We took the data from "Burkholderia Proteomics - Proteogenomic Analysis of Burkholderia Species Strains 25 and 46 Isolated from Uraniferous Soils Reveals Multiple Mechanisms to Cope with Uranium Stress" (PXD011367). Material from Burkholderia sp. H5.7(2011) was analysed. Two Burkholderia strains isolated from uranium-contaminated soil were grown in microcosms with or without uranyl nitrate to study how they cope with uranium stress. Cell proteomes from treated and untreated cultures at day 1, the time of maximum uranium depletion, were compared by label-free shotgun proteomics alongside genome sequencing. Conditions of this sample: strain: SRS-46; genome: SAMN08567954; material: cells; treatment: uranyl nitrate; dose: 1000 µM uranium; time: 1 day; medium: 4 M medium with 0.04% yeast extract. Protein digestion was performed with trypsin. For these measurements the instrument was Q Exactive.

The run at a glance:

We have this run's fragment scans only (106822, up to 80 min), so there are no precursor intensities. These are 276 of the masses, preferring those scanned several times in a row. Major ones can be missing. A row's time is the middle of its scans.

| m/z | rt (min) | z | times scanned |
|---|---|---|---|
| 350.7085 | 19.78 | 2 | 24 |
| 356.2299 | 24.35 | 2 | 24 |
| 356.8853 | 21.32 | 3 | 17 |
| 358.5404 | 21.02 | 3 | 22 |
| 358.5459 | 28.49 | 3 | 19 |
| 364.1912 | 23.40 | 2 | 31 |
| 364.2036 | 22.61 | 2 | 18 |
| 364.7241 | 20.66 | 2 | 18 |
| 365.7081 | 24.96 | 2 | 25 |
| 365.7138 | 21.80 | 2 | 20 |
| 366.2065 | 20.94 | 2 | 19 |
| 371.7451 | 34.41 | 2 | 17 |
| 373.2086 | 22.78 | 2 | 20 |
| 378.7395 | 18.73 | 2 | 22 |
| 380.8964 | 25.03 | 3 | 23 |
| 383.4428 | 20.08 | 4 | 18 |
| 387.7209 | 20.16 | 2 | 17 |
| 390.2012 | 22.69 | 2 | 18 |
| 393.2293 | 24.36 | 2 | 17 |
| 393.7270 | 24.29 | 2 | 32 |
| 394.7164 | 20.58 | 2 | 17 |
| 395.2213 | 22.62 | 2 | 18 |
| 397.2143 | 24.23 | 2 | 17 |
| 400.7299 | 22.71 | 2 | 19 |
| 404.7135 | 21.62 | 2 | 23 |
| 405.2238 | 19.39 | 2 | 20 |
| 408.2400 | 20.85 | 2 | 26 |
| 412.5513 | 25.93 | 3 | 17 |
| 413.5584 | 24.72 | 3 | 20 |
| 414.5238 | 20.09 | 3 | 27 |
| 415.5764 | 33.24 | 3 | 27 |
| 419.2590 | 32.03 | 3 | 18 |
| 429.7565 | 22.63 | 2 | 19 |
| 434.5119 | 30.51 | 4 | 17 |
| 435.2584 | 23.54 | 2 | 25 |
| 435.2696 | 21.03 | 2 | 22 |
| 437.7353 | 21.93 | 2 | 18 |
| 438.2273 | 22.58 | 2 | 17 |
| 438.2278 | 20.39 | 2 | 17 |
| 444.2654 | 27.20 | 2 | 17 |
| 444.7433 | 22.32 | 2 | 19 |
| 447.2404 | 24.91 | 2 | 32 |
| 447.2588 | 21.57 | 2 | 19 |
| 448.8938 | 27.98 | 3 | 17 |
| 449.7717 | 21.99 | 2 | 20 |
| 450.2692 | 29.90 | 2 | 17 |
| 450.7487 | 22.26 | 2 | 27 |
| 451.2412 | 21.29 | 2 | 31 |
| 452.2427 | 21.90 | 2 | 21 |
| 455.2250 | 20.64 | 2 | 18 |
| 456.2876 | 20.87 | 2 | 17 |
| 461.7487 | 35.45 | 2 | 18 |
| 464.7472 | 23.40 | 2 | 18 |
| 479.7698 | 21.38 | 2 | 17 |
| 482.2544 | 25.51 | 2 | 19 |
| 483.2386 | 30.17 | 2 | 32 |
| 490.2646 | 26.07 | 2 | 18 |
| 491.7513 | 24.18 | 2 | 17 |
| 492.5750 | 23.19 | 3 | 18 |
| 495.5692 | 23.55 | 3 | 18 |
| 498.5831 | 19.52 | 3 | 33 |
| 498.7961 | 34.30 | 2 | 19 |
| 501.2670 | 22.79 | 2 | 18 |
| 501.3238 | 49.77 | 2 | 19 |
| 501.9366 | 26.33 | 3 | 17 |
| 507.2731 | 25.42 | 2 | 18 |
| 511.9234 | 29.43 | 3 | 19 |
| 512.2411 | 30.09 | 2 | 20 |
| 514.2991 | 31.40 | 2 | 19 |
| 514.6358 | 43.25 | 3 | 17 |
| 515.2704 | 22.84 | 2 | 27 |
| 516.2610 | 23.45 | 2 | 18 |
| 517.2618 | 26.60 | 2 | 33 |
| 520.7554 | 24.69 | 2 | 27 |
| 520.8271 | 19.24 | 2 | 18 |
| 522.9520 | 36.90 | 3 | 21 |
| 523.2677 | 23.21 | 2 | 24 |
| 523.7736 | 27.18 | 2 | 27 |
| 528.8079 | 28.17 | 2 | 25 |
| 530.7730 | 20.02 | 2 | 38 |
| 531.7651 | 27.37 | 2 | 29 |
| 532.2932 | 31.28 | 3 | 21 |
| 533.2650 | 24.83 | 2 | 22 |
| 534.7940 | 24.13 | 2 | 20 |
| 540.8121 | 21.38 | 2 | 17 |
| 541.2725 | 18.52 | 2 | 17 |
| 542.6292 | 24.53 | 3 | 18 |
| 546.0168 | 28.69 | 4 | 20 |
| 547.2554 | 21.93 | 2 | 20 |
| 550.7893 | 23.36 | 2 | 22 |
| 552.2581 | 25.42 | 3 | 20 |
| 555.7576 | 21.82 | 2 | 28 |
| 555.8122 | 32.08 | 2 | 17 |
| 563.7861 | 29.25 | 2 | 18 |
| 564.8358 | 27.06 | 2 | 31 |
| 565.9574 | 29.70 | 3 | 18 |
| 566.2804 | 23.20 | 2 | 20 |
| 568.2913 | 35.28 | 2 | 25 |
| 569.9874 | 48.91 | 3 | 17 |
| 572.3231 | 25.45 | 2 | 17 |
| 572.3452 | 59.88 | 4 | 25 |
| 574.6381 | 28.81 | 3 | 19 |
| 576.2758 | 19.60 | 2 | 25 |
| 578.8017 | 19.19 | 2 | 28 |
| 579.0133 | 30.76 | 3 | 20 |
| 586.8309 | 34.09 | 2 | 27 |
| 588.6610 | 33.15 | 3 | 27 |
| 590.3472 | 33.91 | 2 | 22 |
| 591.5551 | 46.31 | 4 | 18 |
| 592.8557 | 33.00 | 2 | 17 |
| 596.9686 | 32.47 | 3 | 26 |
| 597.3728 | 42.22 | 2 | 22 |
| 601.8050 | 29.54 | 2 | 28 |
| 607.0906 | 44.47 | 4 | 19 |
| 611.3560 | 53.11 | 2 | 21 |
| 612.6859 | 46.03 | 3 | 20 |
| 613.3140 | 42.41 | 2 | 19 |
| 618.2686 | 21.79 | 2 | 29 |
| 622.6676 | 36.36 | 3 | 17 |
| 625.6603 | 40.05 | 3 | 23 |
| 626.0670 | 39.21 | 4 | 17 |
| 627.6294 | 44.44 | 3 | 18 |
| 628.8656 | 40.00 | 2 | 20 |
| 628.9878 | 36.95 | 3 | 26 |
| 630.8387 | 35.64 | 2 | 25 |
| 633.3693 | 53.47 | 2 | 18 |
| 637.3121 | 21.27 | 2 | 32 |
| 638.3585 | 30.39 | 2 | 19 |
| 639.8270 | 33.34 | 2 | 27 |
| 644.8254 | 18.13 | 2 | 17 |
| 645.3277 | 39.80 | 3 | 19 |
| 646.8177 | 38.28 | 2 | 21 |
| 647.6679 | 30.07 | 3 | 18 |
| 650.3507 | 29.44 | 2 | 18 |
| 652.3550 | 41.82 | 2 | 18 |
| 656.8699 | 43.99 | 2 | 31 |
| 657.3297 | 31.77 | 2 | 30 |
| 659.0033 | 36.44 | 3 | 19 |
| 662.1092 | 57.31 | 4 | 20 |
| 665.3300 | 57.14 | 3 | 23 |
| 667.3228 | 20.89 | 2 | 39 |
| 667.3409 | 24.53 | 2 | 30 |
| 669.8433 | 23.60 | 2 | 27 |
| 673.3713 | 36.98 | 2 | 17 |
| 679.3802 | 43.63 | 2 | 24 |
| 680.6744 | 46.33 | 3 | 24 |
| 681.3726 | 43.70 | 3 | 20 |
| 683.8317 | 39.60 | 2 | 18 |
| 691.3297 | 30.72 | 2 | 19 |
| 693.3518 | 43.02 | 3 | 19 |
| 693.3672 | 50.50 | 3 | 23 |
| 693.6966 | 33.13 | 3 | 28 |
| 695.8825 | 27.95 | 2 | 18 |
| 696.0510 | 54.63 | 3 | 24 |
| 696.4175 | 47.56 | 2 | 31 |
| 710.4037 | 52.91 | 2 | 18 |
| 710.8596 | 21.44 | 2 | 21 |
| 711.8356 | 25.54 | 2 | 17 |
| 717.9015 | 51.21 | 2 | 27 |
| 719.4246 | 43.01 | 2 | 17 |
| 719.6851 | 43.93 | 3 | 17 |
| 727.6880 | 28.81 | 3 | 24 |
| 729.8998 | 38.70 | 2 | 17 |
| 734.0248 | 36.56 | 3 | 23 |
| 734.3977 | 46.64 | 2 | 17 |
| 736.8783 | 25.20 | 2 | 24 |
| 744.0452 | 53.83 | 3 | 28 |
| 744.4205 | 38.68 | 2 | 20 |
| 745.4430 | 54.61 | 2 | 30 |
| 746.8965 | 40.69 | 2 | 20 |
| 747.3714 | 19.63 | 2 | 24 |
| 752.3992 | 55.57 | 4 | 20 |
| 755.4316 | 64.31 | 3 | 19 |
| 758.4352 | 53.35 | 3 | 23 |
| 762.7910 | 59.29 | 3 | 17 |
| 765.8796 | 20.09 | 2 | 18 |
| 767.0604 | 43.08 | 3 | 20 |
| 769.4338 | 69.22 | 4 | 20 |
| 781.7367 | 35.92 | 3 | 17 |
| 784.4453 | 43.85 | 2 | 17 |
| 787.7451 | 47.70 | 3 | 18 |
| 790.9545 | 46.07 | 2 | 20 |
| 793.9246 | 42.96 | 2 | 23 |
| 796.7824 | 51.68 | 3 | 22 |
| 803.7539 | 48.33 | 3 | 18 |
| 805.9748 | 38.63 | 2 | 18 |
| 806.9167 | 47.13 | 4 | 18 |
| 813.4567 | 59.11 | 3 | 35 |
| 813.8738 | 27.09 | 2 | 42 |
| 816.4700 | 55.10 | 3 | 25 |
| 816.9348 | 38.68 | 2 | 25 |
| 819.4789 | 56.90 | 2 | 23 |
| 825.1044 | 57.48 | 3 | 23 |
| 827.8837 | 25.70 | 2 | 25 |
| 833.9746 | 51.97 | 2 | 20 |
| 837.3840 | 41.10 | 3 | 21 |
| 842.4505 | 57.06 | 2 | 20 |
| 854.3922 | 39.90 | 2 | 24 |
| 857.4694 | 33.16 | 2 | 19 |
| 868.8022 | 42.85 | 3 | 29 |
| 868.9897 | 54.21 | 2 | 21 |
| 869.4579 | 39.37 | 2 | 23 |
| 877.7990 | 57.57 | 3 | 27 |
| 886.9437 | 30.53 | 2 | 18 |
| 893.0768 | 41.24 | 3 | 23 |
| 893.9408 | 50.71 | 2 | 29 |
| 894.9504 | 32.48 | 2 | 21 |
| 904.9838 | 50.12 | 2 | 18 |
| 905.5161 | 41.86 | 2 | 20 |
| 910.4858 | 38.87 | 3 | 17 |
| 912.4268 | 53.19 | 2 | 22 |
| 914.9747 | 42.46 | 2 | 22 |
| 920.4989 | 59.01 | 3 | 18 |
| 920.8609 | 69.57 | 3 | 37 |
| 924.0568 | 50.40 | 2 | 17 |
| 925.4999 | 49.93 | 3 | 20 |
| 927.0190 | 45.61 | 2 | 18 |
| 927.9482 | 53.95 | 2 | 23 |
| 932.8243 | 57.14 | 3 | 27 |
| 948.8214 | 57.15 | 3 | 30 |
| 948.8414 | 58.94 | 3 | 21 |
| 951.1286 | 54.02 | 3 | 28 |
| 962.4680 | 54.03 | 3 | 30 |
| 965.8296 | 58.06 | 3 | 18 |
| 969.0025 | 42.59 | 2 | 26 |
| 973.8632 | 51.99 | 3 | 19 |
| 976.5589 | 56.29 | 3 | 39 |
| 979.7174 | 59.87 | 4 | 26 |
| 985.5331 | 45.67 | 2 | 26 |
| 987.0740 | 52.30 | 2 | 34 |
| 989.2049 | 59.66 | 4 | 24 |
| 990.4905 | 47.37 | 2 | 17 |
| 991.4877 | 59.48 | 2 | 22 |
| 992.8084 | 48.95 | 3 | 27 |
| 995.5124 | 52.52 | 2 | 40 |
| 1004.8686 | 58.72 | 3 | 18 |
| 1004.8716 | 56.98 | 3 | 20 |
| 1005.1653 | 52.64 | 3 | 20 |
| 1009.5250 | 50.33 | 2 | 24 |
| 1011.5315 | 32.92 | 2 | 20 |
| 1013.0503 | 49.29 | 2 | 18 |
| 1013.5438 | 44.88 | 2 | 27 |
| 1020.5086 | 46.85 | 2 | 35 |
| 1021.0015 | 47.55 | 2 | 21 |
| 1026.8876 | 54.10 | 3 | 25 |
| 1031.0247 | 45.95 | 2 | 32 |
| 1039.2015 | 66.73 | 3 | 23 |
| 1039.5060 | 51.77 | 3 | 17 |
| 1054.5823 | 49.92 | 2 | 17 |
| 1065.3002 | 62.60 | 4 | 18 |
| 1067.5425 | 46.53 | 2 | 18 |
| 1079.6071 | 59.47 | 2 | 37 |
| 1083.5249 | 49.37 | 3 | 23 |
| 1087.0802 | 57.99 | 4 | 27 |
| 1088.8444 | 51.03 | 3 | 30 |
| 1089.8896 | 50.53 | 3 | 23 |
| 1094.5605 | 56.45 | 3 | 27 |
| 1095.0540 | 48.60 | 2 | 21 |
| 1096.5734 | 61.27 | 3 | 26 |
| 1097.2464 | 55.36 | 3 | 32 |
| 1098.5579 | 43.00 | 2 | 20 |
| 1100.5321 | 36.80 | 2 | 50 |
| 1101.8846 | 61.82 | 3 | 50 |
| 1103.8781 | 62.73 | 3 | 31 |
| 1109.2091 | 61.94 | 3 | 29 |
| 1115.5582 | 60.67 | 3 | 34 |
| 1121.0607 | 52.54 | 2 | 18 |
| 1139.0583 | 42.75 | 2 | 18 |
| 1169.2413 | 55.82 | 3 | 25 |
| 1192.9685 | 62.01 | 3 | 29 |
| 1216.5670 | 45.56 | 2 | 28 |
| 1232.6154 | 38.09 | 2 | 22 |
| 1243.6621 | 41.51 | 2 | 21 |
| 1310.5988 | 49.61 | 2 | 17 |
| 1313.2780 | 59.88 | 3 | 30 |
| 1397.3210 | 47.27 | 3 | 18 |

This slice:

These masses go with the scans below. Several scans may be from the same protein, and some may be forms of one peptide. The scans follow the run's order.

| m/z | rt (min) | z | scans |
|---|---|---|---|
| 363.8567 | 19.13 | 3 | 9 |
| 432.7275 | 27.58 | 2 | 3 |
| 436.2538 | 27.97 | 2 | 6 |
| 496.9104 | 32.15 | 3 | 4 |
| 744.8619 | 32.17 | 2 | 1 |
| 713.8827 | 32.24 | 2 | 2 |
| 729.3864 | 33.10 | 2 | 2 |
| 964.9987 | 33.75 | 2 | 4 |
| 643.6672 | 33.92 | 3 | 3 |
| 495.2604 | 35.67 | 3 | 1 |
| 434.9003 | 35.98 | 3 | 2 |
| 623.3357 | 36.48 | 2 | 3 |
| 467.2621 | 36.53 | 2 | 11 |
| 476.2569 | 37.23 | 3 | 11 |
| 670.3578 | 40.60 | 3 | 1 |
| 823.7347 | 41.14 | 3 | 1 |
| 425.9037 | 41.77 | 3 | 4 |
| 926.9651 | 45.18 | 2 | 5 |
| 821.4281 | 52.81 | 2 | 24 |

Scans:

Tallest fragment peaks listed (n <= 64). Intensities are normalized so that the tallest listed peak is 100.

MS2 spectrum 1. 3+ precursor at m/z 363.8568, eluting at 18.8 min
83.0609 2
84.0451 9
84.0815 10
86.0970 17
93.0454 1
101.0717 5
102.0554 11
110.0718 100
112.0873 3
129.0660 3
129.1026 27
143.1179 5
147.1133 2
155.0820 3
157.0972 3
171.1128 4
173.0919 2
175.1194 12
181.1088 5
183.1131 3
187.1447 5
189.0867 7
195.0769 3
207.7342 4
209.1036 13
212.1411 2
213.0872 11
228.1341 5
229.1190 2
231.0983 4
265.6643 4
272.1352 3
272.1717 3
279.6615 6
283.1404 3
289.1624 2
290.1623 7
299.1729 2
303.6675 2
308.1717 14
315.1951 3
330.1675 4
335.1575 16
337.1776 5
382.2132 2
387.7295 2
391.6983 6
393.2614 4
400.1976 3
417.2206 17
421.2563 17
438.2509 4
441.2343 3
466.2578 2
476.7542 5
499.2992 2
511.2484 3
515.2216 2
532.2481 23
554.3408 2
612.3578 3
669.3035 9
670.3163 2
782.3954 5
Peptide call: HAVLHDQNR
Match confidence: confident, 99%
From: 2-oxoglutarate dehydrogenase E1 component (sucA, A0A103QVG9, Burkholderia ubonensis)
Explained peaks:
84.0451  immonium Q-NH3
86.0970  immonium L/I
101.0717  immonium Q
110.0718  immonium H
112.0873  immonium R-NH3
143.1179  internal AV-CO
171.1128  internal AV
175.1194  y1
181.1088  a2
209.1036  b2
272.1352  y2-NH3
279.6615  b5²⁺
289.1624  y2
290.1623  b3-H2O
308.1717  b3
335.1575  y5²⁺
337.1776  b6²⁺
391.6983  y6²⁺
393.2614  a4
400.1976  y3-NH3
417.2206  y3
421.2563  b4
441.2343  y7²⁺
476.7542  y8²⁺
515.2216  y4-NH3
532.2481  y4
669.3035  y5
782.3954  y6

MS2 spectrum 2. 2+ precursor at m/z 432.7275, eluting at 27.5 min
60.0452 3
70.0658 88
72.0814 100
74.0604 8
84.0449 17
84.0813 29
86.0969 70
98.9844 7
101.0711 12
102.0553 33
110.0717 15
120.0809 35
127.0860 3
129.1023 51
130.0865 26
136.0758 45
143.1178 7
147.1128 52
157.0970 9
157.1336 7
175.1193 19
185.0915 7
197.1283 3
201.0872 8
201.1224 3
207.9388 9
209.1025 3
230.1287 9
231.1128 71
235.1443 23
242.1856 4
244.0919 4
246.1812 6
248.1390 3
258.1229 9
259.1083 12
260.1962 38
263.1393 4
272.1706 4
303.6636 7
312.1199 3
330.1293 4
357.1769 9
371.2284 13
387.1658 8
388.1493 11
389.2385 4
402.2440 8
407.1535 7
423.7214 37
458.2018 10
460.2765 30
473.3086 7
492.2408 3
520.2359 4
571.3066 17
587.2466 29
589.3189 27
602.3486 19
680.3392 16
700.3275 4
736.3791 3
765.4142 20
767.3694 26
Peptide call: QFEAELK
Match confidence: tentative, 50%
Other possibilities: QFEAEIK, tentative, 50%
Leucine and isoleucine cannot be told apart here.
From: 2-oxoglutarate dehydrogenase E1 component (sucA, A0A103QVG9, Burkholderia ubonensis)
Explained peaks for the leading candidate:
84.0449  immonium E-H2O
84.0813  immonium K-NH3
86.0969  immonium L/I
101.0711  a1
102.0553  immonium E
120.0809  immonium F
129.1023  y1-H2O
130.0865  y1-NH3
147.1128  y1
242.1856  y2-H2O
248.1390  a2
258.1229  b2-H2O
259.1083  b2-NH3
260.1962  y2
312.1199  internal EAE-H2O
330.1293  internal EAE
371.2284  y3-H2O
387.1658  b3-H2O
388.1493  b3-NH3
389.2385  y3
423.7214  precursor-H2O²⁺
458.2018  b4-H2O
460.2765  y4
571.3066  y5-H2O
587.2466  b5-H2O
589.3189  y5
700.3275  b6-H2O

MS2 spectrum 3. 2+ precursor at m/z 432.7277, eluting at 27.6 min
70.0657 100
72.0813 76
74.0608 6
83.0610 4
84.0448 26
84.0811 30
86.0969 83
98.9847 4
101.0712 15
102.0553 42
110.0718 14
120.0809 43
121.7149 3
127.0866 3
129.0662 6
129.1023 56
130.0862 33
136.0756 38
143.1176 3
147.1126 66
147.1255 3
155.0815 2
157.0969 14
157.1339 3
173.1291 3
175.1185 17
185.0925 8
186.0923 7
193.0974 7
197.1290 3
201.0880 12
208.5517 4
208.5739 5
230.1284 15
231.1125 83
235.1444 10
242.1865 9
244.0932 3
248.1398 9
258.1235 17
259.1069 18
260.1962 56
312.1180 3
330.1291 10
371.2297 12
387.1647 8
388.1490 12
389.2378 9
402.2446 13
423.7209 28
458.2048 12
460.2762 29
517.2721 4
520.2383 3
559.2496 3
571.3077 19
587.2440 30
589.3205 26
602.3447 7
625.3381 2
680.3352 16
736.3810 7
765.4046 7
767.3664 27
Peptide call: QFEAELK
Match confidence: tentative, 50%
Other possibilities: QFEAEIK, tentative, 50%
Leucine and isoleucine cannot be told apart here.
From: 2-oxoglutarate dehydrogenase E1 component (sucA, A0A103QVG9, Burkholderia ubonensis)
Explained peaks for the leading candidate:
84.0448  immonium E-H2O
84.0811  immonium K-NH3
86.0969  immonium L/I
101.0712  a1
102.0553  immonium E
120.0809  immonium F
129.1023  y1-H2O
130.0862  y1-NH3
147.1126  y1
201.0880  internal EA
242.1865  y2-H2O
248.1398  a2
258.1235  b2-H2O
259.1069  b2-NH3
260.1962  y2
312.1180  internal EAE-H2O
330.1291  internal EAE
371.2297  y3-H2O
387.1647  b3-H2O
388.1490  b3-NH3
389.2378  y3
423.7209  precursor-H2O²⁺
458.2048  b4-H2O
460.2762  y4
571.3077  y5-H2O
587.2440  b5-H2O
589.3205  y5
736.3810  y6

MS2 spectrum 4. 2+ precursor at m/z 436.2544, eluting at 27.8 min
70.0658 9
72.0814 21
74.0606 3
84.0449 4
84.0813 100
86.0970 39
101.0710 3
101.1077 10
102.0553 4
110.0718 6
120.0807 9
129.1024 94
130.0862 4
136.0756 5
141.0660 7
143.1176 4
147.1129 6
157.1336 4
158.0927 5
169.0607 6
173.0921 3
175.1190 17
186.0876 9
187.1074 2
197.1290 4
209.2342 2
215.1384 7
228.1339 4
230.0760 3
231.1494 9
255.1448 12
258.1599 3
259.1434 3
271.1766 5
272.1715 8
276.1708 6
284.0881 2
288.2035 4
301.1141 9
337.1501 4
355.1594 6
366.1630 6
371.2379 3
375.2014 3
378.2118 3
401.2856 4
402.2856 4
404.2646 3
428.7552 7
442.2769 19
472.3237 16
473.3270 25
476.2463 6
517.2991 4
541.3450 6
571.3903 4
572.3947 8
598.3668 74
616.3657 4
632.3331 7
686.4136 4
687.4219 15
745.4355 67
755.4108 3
Peptide call: ANDVAIIR
Match confidence: confident, 99%
From: 2-oxoglutarate dehydrogenase E1 component (sucA, A0A103QVG9, Burkholderia ubonensis)
Explained peaks:
72.0814  immonium V
86.0970  immonium L/I
158.0927  a2
169.0607  b2-NH3
175.1190  y1
186.0876  b2
271.1766  y2-NH3
284.0881  b3-NH3
288.2035  y2
301.1141  b3
401.2856  y3
472.3237  y4
571.3903  y5
686.4136  y6

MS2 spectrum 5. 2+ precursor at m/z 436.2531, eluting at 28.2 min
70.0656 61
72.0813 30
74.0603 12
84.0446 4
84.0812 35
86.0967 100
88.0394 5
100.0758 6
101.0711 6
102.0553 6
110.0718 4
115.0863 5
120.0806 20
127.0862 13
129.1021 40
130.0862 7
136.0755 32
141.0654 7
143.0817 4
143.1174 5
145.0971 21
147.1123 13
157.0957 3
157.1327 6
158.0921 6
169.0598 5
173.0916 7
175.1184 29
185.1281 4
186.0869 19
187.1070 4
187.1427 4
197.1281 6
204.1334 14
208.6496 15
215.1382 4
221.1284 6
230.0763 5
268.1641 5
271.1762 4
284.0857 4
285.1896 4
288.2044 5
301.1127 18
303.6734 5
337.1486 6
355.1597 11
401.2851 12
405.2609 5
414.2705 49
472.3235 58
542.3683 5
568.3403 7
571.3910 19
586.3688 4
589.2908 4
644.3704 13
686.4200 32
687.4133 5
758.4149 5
Same precursor as scan 4 and at about the same time. The peaks in common include scan 4's b2, b3, y1, y2, y3, y4, y5 and y6.
Peptide call: ANDVAIIR
Match confidence: confident, 99%
From: 2-oxoglutarate dehydrogenase E1 component (sucA, A0A103QVG9, Burkholderia ubonensis)
Explained peaks:
72.0813  immonium V
86.0967  immonium L/I
88.0394  immonium D
158.0921  a2
169.0598  b2-NH3
175.1184  y1
186.0869  b2
271.1762  y2-NH3
284.0857  b3-NH3
288.2044  y2
301.1127  b3
401.2851  y3
472.3235  y4
571.3910  y5
686.4200  y6

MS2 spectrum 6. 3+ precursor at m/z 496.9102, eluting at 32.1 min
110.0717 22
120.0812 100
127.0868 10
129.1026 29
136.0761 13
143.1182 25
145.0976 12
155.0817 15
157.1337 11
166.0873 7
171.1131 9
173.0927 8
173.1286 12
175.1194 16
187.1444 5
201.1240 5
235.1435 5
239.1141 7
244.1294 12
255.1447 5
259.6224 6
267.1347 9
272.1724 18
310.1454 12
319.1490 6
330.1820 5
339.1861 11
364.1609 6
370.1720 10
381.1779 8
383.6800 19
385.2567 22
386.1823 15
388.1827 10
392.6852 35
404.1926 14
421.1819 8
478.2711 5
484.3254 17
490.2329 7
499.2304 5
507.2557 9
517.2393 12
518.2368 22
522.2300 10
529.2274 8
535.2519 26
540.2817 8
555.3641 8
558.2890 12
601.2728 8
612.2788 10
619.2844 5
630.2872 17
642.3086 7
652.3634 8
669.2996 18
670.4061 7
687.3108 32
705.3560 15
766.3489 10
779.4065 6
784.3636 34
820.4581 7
Peptide call: AVKDGSFPGPEHTF
Match confidence: confident, 99%
From: 3-methyl-2-oxobutanoate hydroxymethyltransferase (panB, A0AB74D7B4, Burkholderia ubonensis)
Explained peaks:
110.0717  immonium H
120.0812  immonium F
127.0868  internal PG-CO
143.1182  a2
155.0817  internal PG
166.0873  y1
171.1131  b2
239.1141  internal HT
244.1294  internal KD
267.1347  y2
364.1609  internal PEH
381.1779  internal PGPE
383.6800  y7-H2O²⁺
386.1823  y3-H2O
388.1827  internal KDGS
392.6852  y7²⁺
404.1926  y3
421.1819  internal GPEH
518.2368  internal PGPEH
540.2817  b6-H2O
558.2890  b6
612.2788  y5-H2O
619.2844  internal PGPEHT
630.2872  y5
669.2996  y6-H2O
687.3108  y6
705.3560  b7
766.3489  y7-H2O
784.3636  y7

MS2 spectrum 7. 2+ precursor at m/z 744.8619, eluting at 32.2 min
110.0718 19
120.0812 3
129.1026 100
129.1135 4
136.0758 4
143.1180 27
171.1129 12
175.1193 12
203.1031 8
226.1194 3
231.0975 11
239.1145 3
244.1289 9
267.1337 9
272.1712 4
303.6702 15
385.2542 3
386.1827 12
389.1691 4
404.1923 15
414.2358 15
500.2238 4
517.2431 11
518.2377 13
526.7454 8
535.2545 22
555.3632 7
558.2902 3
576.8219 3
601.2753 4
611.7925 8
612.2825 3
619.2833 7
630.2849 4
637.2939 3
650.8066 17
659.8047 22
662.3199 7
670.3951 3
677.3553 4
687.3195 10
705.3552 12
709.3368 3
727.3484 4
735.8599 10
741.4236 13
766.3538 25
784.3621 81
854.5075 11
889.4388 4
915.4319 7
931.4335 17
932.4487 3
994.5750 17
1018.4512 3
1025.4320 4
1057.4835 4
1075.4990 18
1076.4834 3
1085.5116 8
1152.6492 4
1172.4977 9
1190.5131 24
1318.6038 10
Same neutral mass as scan 6, at another charge and at about the same time. Shared peaks include scan 6's b2, b6, b7, y2, y3, y5, y6 and y7.
Peptide call: AVKDGSFPGPEHTF
Match confidence: confident, 99%
From: 3-methyl-2-oxobutanoate hydroxymethyltransferase (panB, A0AB74D7B4, Burkholderia ubonensis)
Explained peaks:
110.0718  immonium H
120.0812  immonium F
143.1180  a2
171.1129  b2
239.1145  internal HT
244.1289  internal KD
267.1337  y2
386.1827  y3-H2O
404.1923  y3
414.2358  b4
518.2377  internal PGPEH
558.2902  b6
611.7925  b12²⁺
612.2825  y5-H2O
619.2833  internal PGPEHT
630.2849  y5
650.8066  y12-H2O²⁺
659.8047  y12²⁺
662.3199  b13²⁺
687.3195  y6
705.3552  b7
709.3368  y13²⁺
735.8599  precursor-H2O²⁺
766.3538  y7-H2O
784.3621  y7
931.4335  y8
1018.4512  y9
1057.4835  y10-H2O
1075.4990  y10
1085.5116  b11
1172.4977  y11-H2O
1190.5131  y11
1318.6038  y12

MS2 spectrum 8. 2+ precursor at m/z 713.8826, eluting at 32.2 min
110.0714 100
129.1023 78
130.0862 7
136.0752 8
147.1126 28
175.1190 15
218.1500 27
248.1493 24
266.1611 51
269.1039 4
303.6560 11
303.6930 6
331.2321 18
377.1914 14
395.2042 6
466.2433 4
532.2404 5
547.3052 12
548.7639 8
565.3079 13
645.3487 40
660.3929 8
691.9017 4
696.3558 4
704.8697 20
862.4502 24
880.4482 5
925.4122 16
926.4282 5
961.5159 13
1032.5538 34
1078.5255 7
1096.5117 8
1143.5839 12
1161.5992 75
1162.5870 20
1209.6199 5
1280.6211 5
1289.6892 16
Peptide call: HKEAVSDLSELAK
Match confidence: confident, 99%
From: 2-oxoglutarate dehydrogenase E1 component (sucA, A0A103QVG9, Burkholderia ubonensis)
Explained peaks:
110.0714  immonium H
129.1023  y1-H2O
130.0862  y1-NH3
147.1126  y1
218.1500  y2
248.1493  b2-H2O
266.1611  b2
331.2321  y3
377.1914  b3-H2O
395.2042  b3
466.2433  b4
547.3052  y5
548.7639  b10²⁺
565.3079  b5
645.3487  y12²⁺
660.3929  y6
704.8697  precursor-H2O²⁺
862.4502  y8
880.4482  b8
961.5159  y9
1032.5538  y10
1078.5255  b10-H2O
1096.5117  b10
1143.5839  y11-H2O
1161.5992  y11
1209.6199  b11
1289.6892  y12

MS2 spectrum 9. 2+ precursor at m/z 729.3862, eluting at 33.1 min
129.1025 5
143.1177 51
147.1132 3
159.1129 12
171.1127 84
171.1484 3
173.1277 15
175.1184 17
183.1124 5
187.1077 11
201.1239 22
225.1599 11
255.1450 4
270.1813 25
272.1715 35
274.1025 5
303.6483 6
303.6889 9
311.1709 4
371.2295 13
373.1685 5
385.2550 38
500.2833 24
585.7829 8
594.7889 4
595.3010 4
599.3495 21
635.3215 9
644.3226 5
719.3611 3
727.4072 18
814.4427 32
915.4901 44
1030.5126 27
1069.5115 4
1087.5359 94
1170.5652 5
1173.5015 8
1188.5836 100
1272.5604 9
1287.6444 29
Peptide call: AVVTGDTSQVDLPR
Match confidence: confident, 99%
From: PhoH-like protein (WK67_17770, A0AAW3NR75, Burkholderia ubonensis)
Explained peaks:
143.1177  a2
171.1127  b2
173.1277  internal VT-CO
175.1184  y1
183.1124  internal VT-H2O
201.1239  internal VT
255.1450  y2-NH3
270.1813  b3
272.1715  y2
274.1025  internal TGD
371.2295  b4
373.1685  internal VTGD
385.2550  y3
500.2833  y4
585.7829  y11-H2O²⁺
594.7889  y11²⁺
599.3495  y5
635.3215  y12-H2O²⁺
644.3226  b7
727.4072  y6
814.4427  y7
915.4901  y8
1030.5126  y9
1087.5359  y10
1170.5652  y11-H2O
1188.5836  y11
1287.6444  y12

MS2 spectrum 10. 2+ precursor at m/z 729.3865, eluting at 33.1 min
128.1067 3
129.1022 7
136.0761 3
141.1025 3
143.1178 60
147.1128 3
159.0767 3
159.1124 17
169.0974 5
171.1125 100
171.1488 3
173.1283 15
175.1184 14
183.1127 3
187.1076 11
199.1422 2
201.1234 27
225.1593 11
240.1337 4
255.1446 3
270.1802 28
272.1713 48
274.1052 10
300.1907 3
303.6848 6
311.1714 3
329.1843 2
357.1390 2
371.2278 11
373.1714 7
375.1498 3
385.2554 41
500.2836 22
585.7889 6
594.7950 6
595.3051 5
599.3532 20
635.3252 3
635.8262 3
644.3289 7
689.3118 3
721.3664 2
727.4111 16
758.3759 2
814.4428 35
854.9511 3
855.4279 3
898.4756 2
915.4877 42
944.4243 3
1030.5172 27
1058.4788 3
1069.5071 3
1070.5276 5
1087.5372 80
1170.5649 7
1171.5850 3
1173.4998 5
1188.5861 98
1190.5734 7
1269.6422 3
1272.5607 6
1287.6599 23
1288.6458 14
Same precursor as scan 9 and at about the same time. The peaks in common include scan 9's y6, y7, y8, y9, y10, y11, y11²⁺ and y12.
Peptide call: AVVTGDTSQVDLPR
Match confidence: confident, 99%
From: PhoH-like protein (WK67_17770, A0AAW3NR75, Burkholderia ubonensis)
Explained peaks:
143.1178  a2
159.0767  internal TG
171.1125  b2
171.1488  internal VV-CO
173.1283  internal VT-CO
175.1184  y1
183.1127  internal VT-H2O
199.1422  internal VV
201.1234  internal VT
255.1446  y2-NH3
270.1802  b3
272.1713  y2
274.1052  internal TGD
300.1907  internal VVT
371.2278  b4
373.1714  internal VTGD
375.1498  internal TGDT
385.2554  y3
500.2836  y4
585.7889  y11-H2O²⁺
594.7950  y11²⁺
599.3532  y5
635.3252  y12-H2O²⁺
635.8262  y12-H2O²⁺ iso1
644.3289  b7
727.4111  y6
814.4428  y7
915.4877  y8
1030.5172  y9
1087.5372  y10
1170.5649  y11-H2O
1188.5861  y11
1269.6422  y12-H2O
1287.6599  y12

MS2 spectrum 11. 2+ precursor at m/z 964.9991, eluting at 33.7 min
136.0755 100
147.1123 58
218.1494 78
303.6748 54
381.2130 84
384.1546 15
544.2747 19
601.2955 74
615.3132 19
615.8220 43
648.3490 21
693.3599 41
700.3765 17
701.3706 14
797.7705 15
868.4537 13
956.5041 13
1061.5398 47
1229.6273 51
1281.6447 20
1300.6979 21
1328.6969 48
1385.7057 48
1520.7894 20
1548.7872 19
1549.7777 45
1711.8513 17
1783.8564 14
Peptide call: LAYSGRPASASPAVGYYAK
Match confidence: fairly confident, 90%
From: 2-oxoglutarate dehydrogenase E1 component (sucA, A0A103QVG9, Burkholderia ubonensis)
Explained peaks:
136.0755  immonium Y
147.1123  y1
218.1494  y2
381.2130  y3
384.1546  internal GYY
544.2747  y4
601.2955  y5
615.3132  b13²⁺
648.3490  b6
693.3599  b15²⁺
868.4537  y8
956.5041  b10-H2O
1061.5398  b11
1229.6273  b13
1281.6447  y13
1300.6979  a14
1328.6969  b14
1385.7057  b15
1520.7894  a16
1548.7872  b16
1711.8513  b17

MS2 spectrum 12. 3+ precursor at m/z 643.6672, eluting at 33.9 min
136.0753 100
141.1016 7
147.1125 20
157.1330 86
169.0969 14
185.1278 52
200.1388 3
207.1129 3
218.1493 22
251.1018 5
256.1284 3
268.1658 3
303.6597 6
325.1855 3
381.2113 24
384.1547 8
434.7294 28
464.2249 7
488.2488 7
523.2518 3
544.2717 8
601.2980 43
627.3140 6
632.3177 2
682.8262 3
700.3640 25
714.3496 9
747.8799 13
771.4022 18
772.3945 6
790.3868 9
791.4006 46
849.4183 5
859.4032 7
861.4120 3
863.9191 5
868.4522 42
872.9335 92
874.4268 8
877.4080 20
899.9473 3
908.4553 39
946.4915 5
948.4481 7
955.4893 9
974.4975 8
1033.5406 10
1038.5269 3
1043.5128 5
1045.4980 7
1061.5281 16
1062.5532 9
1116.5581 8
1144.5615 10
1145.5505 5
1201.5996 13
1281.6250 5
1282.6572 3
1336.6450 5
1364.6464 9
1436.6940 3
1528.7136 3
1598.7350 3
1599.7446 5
Same neutral mass as scan 11, at another charge and at about the same time. Shared peaks include that scan's b11, y1, y2, y3, y4, y5, y8 and y13.
Peptide call: LAYSGRPASASPAVGYYAK
Match confidence: confident, 99%
From: 2-oxoglutarate dehydrogenase E1 component (sucA, A0A103QVG9, Burkholderia ubonensis)
Explained peaks:
136.0753  immonium Y
141.1016  internal PA-CO
147.1125  y1
157.1330  a2
169.0969  internal PA
185.1278  b2
200.1388  y2-H2O
218.1493  y2
251.1018  internal YS
256.1284  internal PAS
268.1658  internal PAV
325.1855  internal PAVG
381.2113  y3
384.1547  internal GYY
434.7294  y8²⁺
464.2249  internal YSGR
488.2488  internal PAVGY
544.2717  y4
601.2980  y5
632.3177  y13-H2O²⁺
700.3640  y6
747.8799  y15²⁺
771.4022  y7
791.4006  y16²⁺
863.9191  y17-H2O²⁺
868.4522  y8
872.9335  y17²⁺
899.9473  y18-NH3²⁺
908.4553  y18²⁺
955.4893  y9
974.4975  b10
1033.5406  a11
1043.5128  b11-H2O
1061.5281  b11
1281.6250  y13

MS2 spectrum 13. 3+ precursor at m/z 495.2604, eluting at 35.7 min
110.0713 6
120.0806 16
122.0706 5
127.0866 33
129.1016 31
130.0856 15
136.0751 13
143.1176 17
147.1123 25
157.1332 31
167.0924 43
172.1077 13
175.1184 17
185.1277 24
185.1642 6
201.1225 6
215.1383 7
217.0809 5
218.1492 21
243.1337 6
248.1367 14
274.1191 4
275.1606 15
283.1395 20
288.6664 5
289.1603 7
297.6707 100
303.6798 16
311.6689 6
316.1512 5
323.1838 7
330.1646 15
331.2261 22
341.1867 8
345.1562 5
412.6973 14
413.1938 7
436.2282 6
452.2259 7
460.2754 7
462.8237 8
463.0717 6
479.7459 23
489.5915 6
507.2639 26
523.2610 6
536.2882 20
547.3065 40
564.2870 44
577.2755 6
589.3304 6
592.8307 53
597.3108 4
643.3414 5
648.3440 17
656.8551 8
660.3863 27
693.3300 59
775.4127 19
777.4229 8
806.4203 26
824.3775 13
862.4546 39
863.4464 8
Compared with scan 8, the neutral mass is about 57.01 Da heavier. Recurring here: that scan's y1, y2, y5, y6 and y8. Moved by the same mass, divided by the ion's charge: scan 8's b4 to 523.2610, b10²⁺ to 577.2755.
Peptide call: H[Carbamidomethyl]KEAVSDLSELAK
Match confidence: tentative, 50%
Other possibilities: [Carbamidomethyl]-HKEAVSDLSELAK, doubtful, 10%; HK[Carbamidomethyl]EAVSDLSELAK, doubtful, 10%
The peaks do not settle the modification site.
From: 2-oxoglutarate dehydrogenase E1 component (sucA, A0A103QVG9, Burkholderia ubonensis), if the peptide is right
Explained peaks for the leading candidate:
110.0713  immonium H
129.1016  y1-H2O
130.0856  y1-NH3
147.1123  y1
167.0924  a1
201.1225  y2-NH3
218.1492  y2
311.6689  b5²⁺
316.1512  internal SDL
323.1838  b2
330.1646  internal LSE
412.6973  b7²⁺
452.2259  b3
460.2754  y4
489.5915  precursor-NH3³⁺
523.2610  b4
547.3065  y5
577.2755  b10²⁺
660.3863  y6
775.4127  y7
824.3775  b7
862.4546  y8

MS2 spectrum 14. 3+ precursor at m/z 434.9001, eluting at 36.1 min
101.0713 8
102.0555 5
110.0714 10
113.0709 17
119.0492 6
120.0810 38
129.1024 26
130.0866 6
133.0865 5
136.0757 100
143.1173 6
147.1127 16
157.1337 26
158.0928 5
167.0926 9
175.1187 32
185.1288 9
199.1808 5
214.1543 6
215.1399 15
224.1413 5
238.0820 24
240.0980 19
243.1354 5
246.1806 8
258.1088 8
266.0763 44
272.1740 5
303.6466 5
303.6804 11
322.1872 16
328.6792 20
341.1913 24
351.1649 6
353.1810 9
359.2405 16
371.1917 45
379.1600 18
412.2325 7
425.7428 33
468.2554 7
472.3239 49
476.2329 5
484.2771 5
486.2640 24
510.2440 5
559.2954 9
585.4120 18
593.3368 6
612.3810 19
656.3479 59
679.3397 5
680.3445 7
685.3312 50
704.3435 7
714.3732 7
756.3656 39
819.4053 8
Peptide call: IEQLYPFAH[Carbamidomethyl]K
Match confidence: fairly confident, 90%
From: 2-oxoglutarate dehydrogenase E1 component (sucA, A0A103QVG9, Burkholderia ubonensis)
Explained peaks:
101.0713  immonium Q
102.0555  immonium E
110.0714  immonium H
120.0810  immonium F
129.1024  y1-H2O
130.0866  y1-NH3
136.0757  immonium Y
147.1127  y1
215.1399  a2
243.1354  b2
328.6792  y5²⁺
341.1913  y2
353.1810  b3-H2O
371.1917  b3
412.2325  y3
484.2771  b4
510.2440  internal PFAH[Carbamidomethyl]
559.2954  y4
656.3479  y5
819.4053  y6

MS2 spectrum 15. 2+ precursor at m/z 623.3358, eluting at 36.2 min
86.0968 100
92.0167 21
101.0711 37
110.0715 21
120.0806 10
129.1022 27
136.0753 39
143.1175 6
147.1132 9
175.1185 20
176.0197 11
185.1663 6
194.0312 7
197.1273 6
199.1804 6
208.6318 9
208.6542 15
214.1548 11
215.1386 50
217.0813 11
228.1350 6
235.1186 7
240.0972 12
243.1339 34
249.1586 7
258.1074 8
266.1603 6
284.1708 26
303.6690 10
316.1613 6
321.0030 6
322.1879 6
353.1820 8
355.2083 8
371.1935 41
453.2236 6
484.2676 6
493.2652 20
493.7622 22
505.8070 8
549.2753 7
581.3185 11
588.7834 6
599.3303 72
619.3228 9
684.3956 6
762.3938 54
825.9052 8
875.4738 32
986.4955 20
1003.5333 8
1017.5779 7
Compared with scan 14, the neutral mass is about 57.02 Da lighter. Recurring here: scan 14's b2, b3 and y1. Shifted by that mass: that scan's y2 to 284.1708, y3 to 355.2083, y5 to 599.3303, y6 to 762.3938.
Peptide call: IEQLYPFAHK
Match confidence: confident, 99%
From: 2-oxoglutarate dehydrogenase E1 component (sucA, A0A103QVG9, Burkholderia ubonensis)
Explained peaks:
86.0968  immonium L/I
101.0711  immonium Q
110.0715  immonium H
120.0806  immonium F
129.1022  y1-H2O
136.0753  immonium Y
147.1132  y1
215.1386  a2
240.0972  internal EQ-H2O
243.1339  b2
258.1074  internal EQ
266.1603  y2-H2O
284.1708  y2
353.1820  b3-H2O
355.2083  y3
371.1935  b3
453.2236  internal PFAH
484.2676  y4-H2O
493.7622  y8-NH3²⁺
599.3303  y5
762.3938  y6
875.4738  y7
986.4955  y8-NH3
1003.5333  y8

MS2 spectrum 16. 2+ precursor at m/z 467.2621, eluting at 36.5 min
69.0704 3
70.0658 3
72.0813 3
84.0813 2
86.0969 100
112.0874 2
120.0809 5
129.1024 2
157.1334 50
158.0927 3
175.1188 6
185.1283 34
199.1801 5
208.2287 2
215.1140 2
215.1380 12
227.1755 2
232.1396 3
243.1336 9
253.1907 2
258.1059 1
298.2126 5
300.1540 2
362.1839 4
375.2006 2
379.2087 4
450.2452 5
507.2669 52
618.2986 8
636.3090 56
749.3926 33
Peptide call: ALIEGAFGR
Match confidence: confident, 99%
From: 2-oxoglutarate dehydrogenase E1 component (sucA, A0A103QVG9, Burkholderia ubonensis)
Explained peaks:
86.0969  immonium L/I
112.0874  immonium R-NH3
120.0809  immonium F
157.1334  a2
158.0927  y1-NH3
175.1188  y1
185.1283  b2
199.1801  internal LI-CO
215.1140  y2-NH3
215.1380  internal IE-CO
227.1755  internal LI
232.1396  y2
243.1336  internal IE
258.1059  internal EGA
298.2126  b3
300.1540  internal IEG
362.1839  y3-NH3
375.2006  y7²⁺
379.2087  y3
450.2452  y4
507.2669  y5
618.2986  y6-H2O
636.3090  y6
749.3926  y7

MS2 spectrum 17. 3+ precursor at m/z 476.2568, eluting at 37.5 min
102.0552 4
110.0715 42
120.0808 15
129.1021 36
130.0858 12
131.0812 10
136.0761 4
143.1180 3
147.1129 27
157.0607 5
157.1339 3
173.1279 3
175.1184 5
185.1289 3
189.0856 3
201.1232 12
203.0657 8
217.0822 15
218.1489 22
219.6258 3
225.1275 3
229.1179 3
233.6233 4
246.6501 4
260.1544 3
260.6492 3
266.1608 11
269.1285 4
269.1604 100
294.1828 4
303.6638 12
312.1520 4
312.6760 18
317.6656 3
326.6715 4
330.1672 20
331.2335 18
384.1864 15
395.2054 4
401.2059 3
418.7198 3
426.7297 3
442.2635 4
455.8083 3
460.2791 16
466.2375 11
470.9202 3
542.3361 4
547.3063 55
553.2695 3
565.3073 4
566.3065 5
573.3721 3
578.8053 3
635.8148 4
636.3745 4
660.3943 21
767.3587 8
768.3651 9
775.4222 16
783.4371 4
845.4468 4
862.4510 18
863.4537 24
The same neutral mass as scan 8, in a different charge state, but 5 min later. Shared peaks include scan 8's b4, b5, y1, y2, y3, y5, y6 and y8.
Peptide call: HKEAVSDLSELAK
Match confidence: confident, 99%
From: 2-oxoglutarate dehydrogenase E1 component (sucA, A0A103QVG9, Burkholderia ubonensis)
Explained peaks:
102.0552  immonium E
110.0715  immonium H
129.1021  y1-H2O
130.0858  y1-NH3
147.1129  y1
157.1339  internal LA-CO
185.1289  internal LA
189.0856  internal SE-CO
201.1232  y2-NH3
203.0657  internal SD
217.0822  internal SE
218.1489  y2
229.1179  internal DL
233.6233  b4²⁺
266.1608  b2
312.1520  internal LSE-H2O
317.6656  b6-H2O²⁺
326.6715  b6²⁺
330.1672  internal LSE
331.2335  y3
384.1864  b7²⁺
395.2054  b3
442.2635  y4-H2O
460.2791  y4
466.2375  b4
547.3063  y5
565.3073  b5
660.3943  y6
767.3587  b7
775.4222  y7
862.4510  y8

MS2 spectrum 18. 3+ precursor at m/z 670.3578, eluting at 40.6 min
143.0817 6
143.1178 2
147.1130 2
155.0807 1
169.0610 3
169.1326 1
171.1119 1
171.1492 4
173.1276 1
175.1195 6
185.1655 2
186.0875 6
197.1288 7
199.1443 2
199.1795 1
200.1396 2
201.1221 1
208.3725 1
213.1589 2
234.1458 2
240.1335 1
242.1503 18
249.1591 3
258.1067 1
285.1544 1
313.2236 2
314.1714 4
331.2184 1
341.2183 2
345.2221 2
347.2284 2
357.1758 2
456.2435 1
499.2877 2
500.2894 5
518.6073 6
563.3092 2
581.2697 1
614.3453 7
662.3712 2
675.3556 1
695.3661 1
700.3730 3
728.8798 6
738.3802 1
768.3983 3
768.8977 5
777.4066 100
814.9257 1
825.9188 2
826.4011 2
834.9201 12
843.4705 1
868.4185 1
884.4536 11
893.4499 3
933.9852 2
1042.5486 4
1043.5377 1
Peptide call: AAVVDPGGDLDRIQQEVAR
Match confidence: fairly confident, 90%
From: Beta-lactamase-like (NCTC10661_04917, A0AAE8NI41, Burkholderia cepacia)
Explained peaks:
143.0817  b2
143.1178  internal AV-CO
155.0807  internal PG
171.1119  internal AV
171.1492  internal VV-CO
175.1195  y1
199.1443  internal VV
242.1503  b3
258.1067  internal QE
313.2236  a4
314.1714  internal VVD
341.2183  b4
345.2221  y3
357.1758  internal QEV
456.2435  b5
500.2894  y8²⁺
614.3453  y10²⁺
695.3661  b14-H2O²⁺
700.3730  y12²⁺
728.8798  y13²⁺
768.3983  b15²⁺
768.8977  y14-NH3²⁺
777.4066  y14²⁺
825.9188  y15-H2O²⁺
826.4011  y15-NH3²⁺
834.9201  y15²⁺
843.4705  y7
884.4536  y16²⁺
933.9852  y17²⁺

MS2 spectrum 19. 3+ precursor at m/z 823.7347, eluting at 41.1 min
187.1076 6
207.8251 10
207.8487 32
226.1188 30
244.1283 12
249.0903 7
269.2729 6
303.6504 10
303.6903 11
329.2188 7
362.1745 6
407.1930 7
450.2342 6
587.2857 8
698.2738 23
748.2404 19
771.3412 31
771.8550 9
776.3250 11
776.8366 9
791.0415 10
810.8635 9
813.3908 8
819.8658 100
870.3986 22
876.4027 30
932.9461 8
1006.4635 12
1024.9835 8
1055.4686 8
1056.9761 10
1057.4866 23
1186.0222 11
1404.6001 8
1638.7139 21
Peptide call: VSGLTM[Oxidation]LLPHGYEGQGPEHSSTR
Match confidence: confident, 99%
From: 2-oxoglutarate dehydrogenase E1 component (sucA, A0A103QVG9, Burkholderia ubonensis)
Explained peaks:
187.1076  b2
226.1188  b3-H2O
244.1283  b3
249.0903  internal TM[Oxidation]
362.1745  internal LTM[Oxidation]
407.1930  y7²⁺
450.2342  y4
587.2857  y5
771.3412  y14²⁺
810.8635  y15-H2O²⁺
813.3908  y7
819.8658  y15²⁺
870.3986  y8
876.4027  y16²⁺
932.9461  y17²⁺
1006.4635  y18²⁺
1024.9835  y19-CH4SO²⁺
1055.4686  y10
1056.9761  y19²⁺
1057.4866  y19²⁺ iso1
1404.6001  y13
1638.7139  y15

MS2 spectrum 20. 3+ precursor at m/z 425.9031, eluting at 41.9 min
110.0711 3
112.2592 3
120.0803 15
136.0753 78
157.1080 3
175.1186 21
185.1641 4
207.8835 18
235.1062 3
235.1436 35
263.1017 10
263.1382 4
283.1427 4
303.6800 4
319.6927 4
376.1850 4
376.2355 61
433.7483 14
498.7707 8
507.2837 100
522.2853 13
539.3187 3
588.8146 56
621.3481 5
Peptide call: VYFDLVAHRR
Match confidence: confident, 99%
From: 2-oxoglutarate dehydrogenase E1 component (sucA, A0A103QVG9, Burkholderia ubonensis)
Explained peaks:
110.0711  immonium H
120.0803  immonium F
136.0753  immonium Y
157.1080  y1-H2O
175.1186  y1
235.1062  internal FD-CO
235.1436  a2
263.1017  internal FD
263.1382  b2
319.6927  y5²⁺
376.1850  internal FDL
376.2355  y6²⁺
433.7483  y7²⁺
498.7707  y8-NH3²⁺
507.2837  y8²⁺
522.2853  y4-NH3
539.3187  y4
588.8146  y9²⁺
621.3481  y5-NH3

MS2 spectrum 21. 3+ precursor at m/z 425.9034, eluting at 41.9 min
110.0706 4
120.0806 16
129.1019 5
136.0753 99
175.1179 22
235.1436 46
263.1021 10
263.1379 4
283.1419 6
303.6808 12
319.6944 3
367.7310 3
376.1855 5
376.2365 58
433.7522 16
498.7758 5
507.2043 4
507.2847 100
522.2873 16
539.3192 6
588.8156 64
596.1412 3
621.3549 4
The same precursor as scan 20 and at about the same time. Shared peaks include that scan's b2, y1, y4, y5²⁺, y6²⁺, y7²⁺, y8²⁺ and y9²⁺.
Peptide call: VYFDLVAHRR
Match confidence: confident, 99%
From: 2-oxoglutarate dehydrogenase E1 component (sucA, A0A103QVG9, Burkholderia ubonensis)
Explained peaks:
110.0706  immonium H
120.0806  immonium F
136.0753  immonium Y
175.1179  y1
235.1436  a2
263.1021  internal FD
263.1379  b2
319.6944  y5²⁺
376.1855  internal FDL
376.2365  y6²⁺
433.7522  y7²⁺
498.7758  y8-NH3²⁺
507.2847  y8²⁺
522.2873  y4-NH3
539.3192  y4
588.8156  y9²⁺
621.3549  y5-NH3

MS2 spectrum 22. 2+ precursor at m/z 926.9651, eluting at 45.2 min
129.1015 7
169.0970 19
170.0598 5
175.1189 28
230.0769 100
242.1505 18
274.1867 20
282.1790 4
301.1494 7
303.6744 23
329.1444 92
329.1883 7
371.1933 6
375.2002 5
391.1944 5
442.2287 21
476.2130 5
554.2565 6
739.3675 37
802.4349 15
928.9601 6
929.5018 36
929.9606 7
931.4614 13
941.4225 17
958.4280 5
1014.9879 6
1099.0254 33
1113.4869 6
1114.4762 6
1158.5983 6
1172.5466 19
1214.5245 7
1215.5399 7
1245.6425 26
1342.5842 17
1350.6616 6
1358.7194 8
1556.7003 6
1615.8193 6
Peptide call: unknown

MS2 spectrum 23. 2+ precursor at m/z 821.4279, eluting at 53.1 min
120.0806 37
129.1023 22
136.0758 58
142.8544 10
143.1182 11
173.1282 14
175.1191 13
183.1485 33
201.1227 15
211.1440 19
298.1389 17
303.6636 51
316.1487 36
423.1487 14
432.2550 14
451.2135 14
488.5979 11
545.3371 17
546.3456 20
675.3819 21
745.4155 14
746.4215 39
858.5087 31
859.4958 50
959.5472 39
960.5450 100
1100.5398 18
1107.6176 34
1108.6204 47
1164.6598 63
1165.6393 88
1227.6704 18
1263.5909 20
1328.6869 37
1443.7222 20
Peptide call: no confident match

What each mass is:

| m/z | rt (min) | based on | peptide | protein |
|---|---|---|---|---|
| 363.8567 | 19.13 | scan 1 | HAVLHDQNR | sucA |
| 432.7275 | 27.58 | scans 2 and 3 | QFEAELK (I or L uncertain) | sucA |
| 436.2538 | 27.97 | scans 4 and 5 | ANDVAIIR | sucA |
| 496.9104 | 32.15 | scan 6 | AVKDGSFPGPEHTF | panB |
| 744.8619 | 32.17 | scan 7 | AVKDGSFPGPEHTF | panB |
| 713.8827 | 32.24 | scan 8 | HKEAVSDLSELAK | sucA |
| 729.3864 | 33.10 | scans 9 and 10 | AVVTGDTSQVDLPR | PhoH-like protein (A0AAW3NR75) |
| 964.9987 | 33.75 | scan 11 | LAYSGRPASASPAVGYYAK | sucA |
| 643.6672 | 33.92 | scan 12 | LAYSGRPASASPAVGYYAK | sucA |
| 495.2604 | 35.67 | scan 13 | H[Carbamidomethyl]KEAVSDLSELAK (uncertain) | sucA, if the peptide is right |
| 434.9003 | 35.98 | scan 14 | IEQLYPFAH[Carbamidomethyl]K | sucA |
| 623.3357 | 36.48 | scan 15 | IEQLYPFAHK | sucA |
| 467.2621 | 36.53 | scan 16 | ALIEGAFGR | sucA |
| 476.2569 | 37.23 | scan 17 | HKEAVSDLSELAK | sucA |
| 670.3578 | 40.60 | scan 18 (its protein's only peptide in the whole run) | AAVVDPGGDLDRIQQEVAR | Beta-lactamase-like (A0AAE8NI41) (rests on one peptide) |
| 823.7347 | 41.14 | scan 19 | VSGLTM[Oxidation]LLPHGYEGQGPEHSSTR | sucA |
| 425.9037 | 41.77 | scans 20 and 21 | VYFDLVAHRR | sucA |
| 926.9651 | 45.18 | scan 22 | not assigned | - |
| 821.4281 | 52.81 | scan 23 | not assigned | - |

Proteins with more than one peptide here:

- Scans 1, 2, 3, 4, 5, 8, 11, 12, 14, 15, 16, 17, 19, 20 and 21: 9 peptides of 2-oxoglutarate dehydrogenase E1 component (sucA, A0A103QVG9, Burkholderia ubonensis). These scans cover residues 636-644, 724-746, 797-809, 838-847, 851-875, 913-931 and 938-946 of its 954 residues. Scan 13 may belong here too.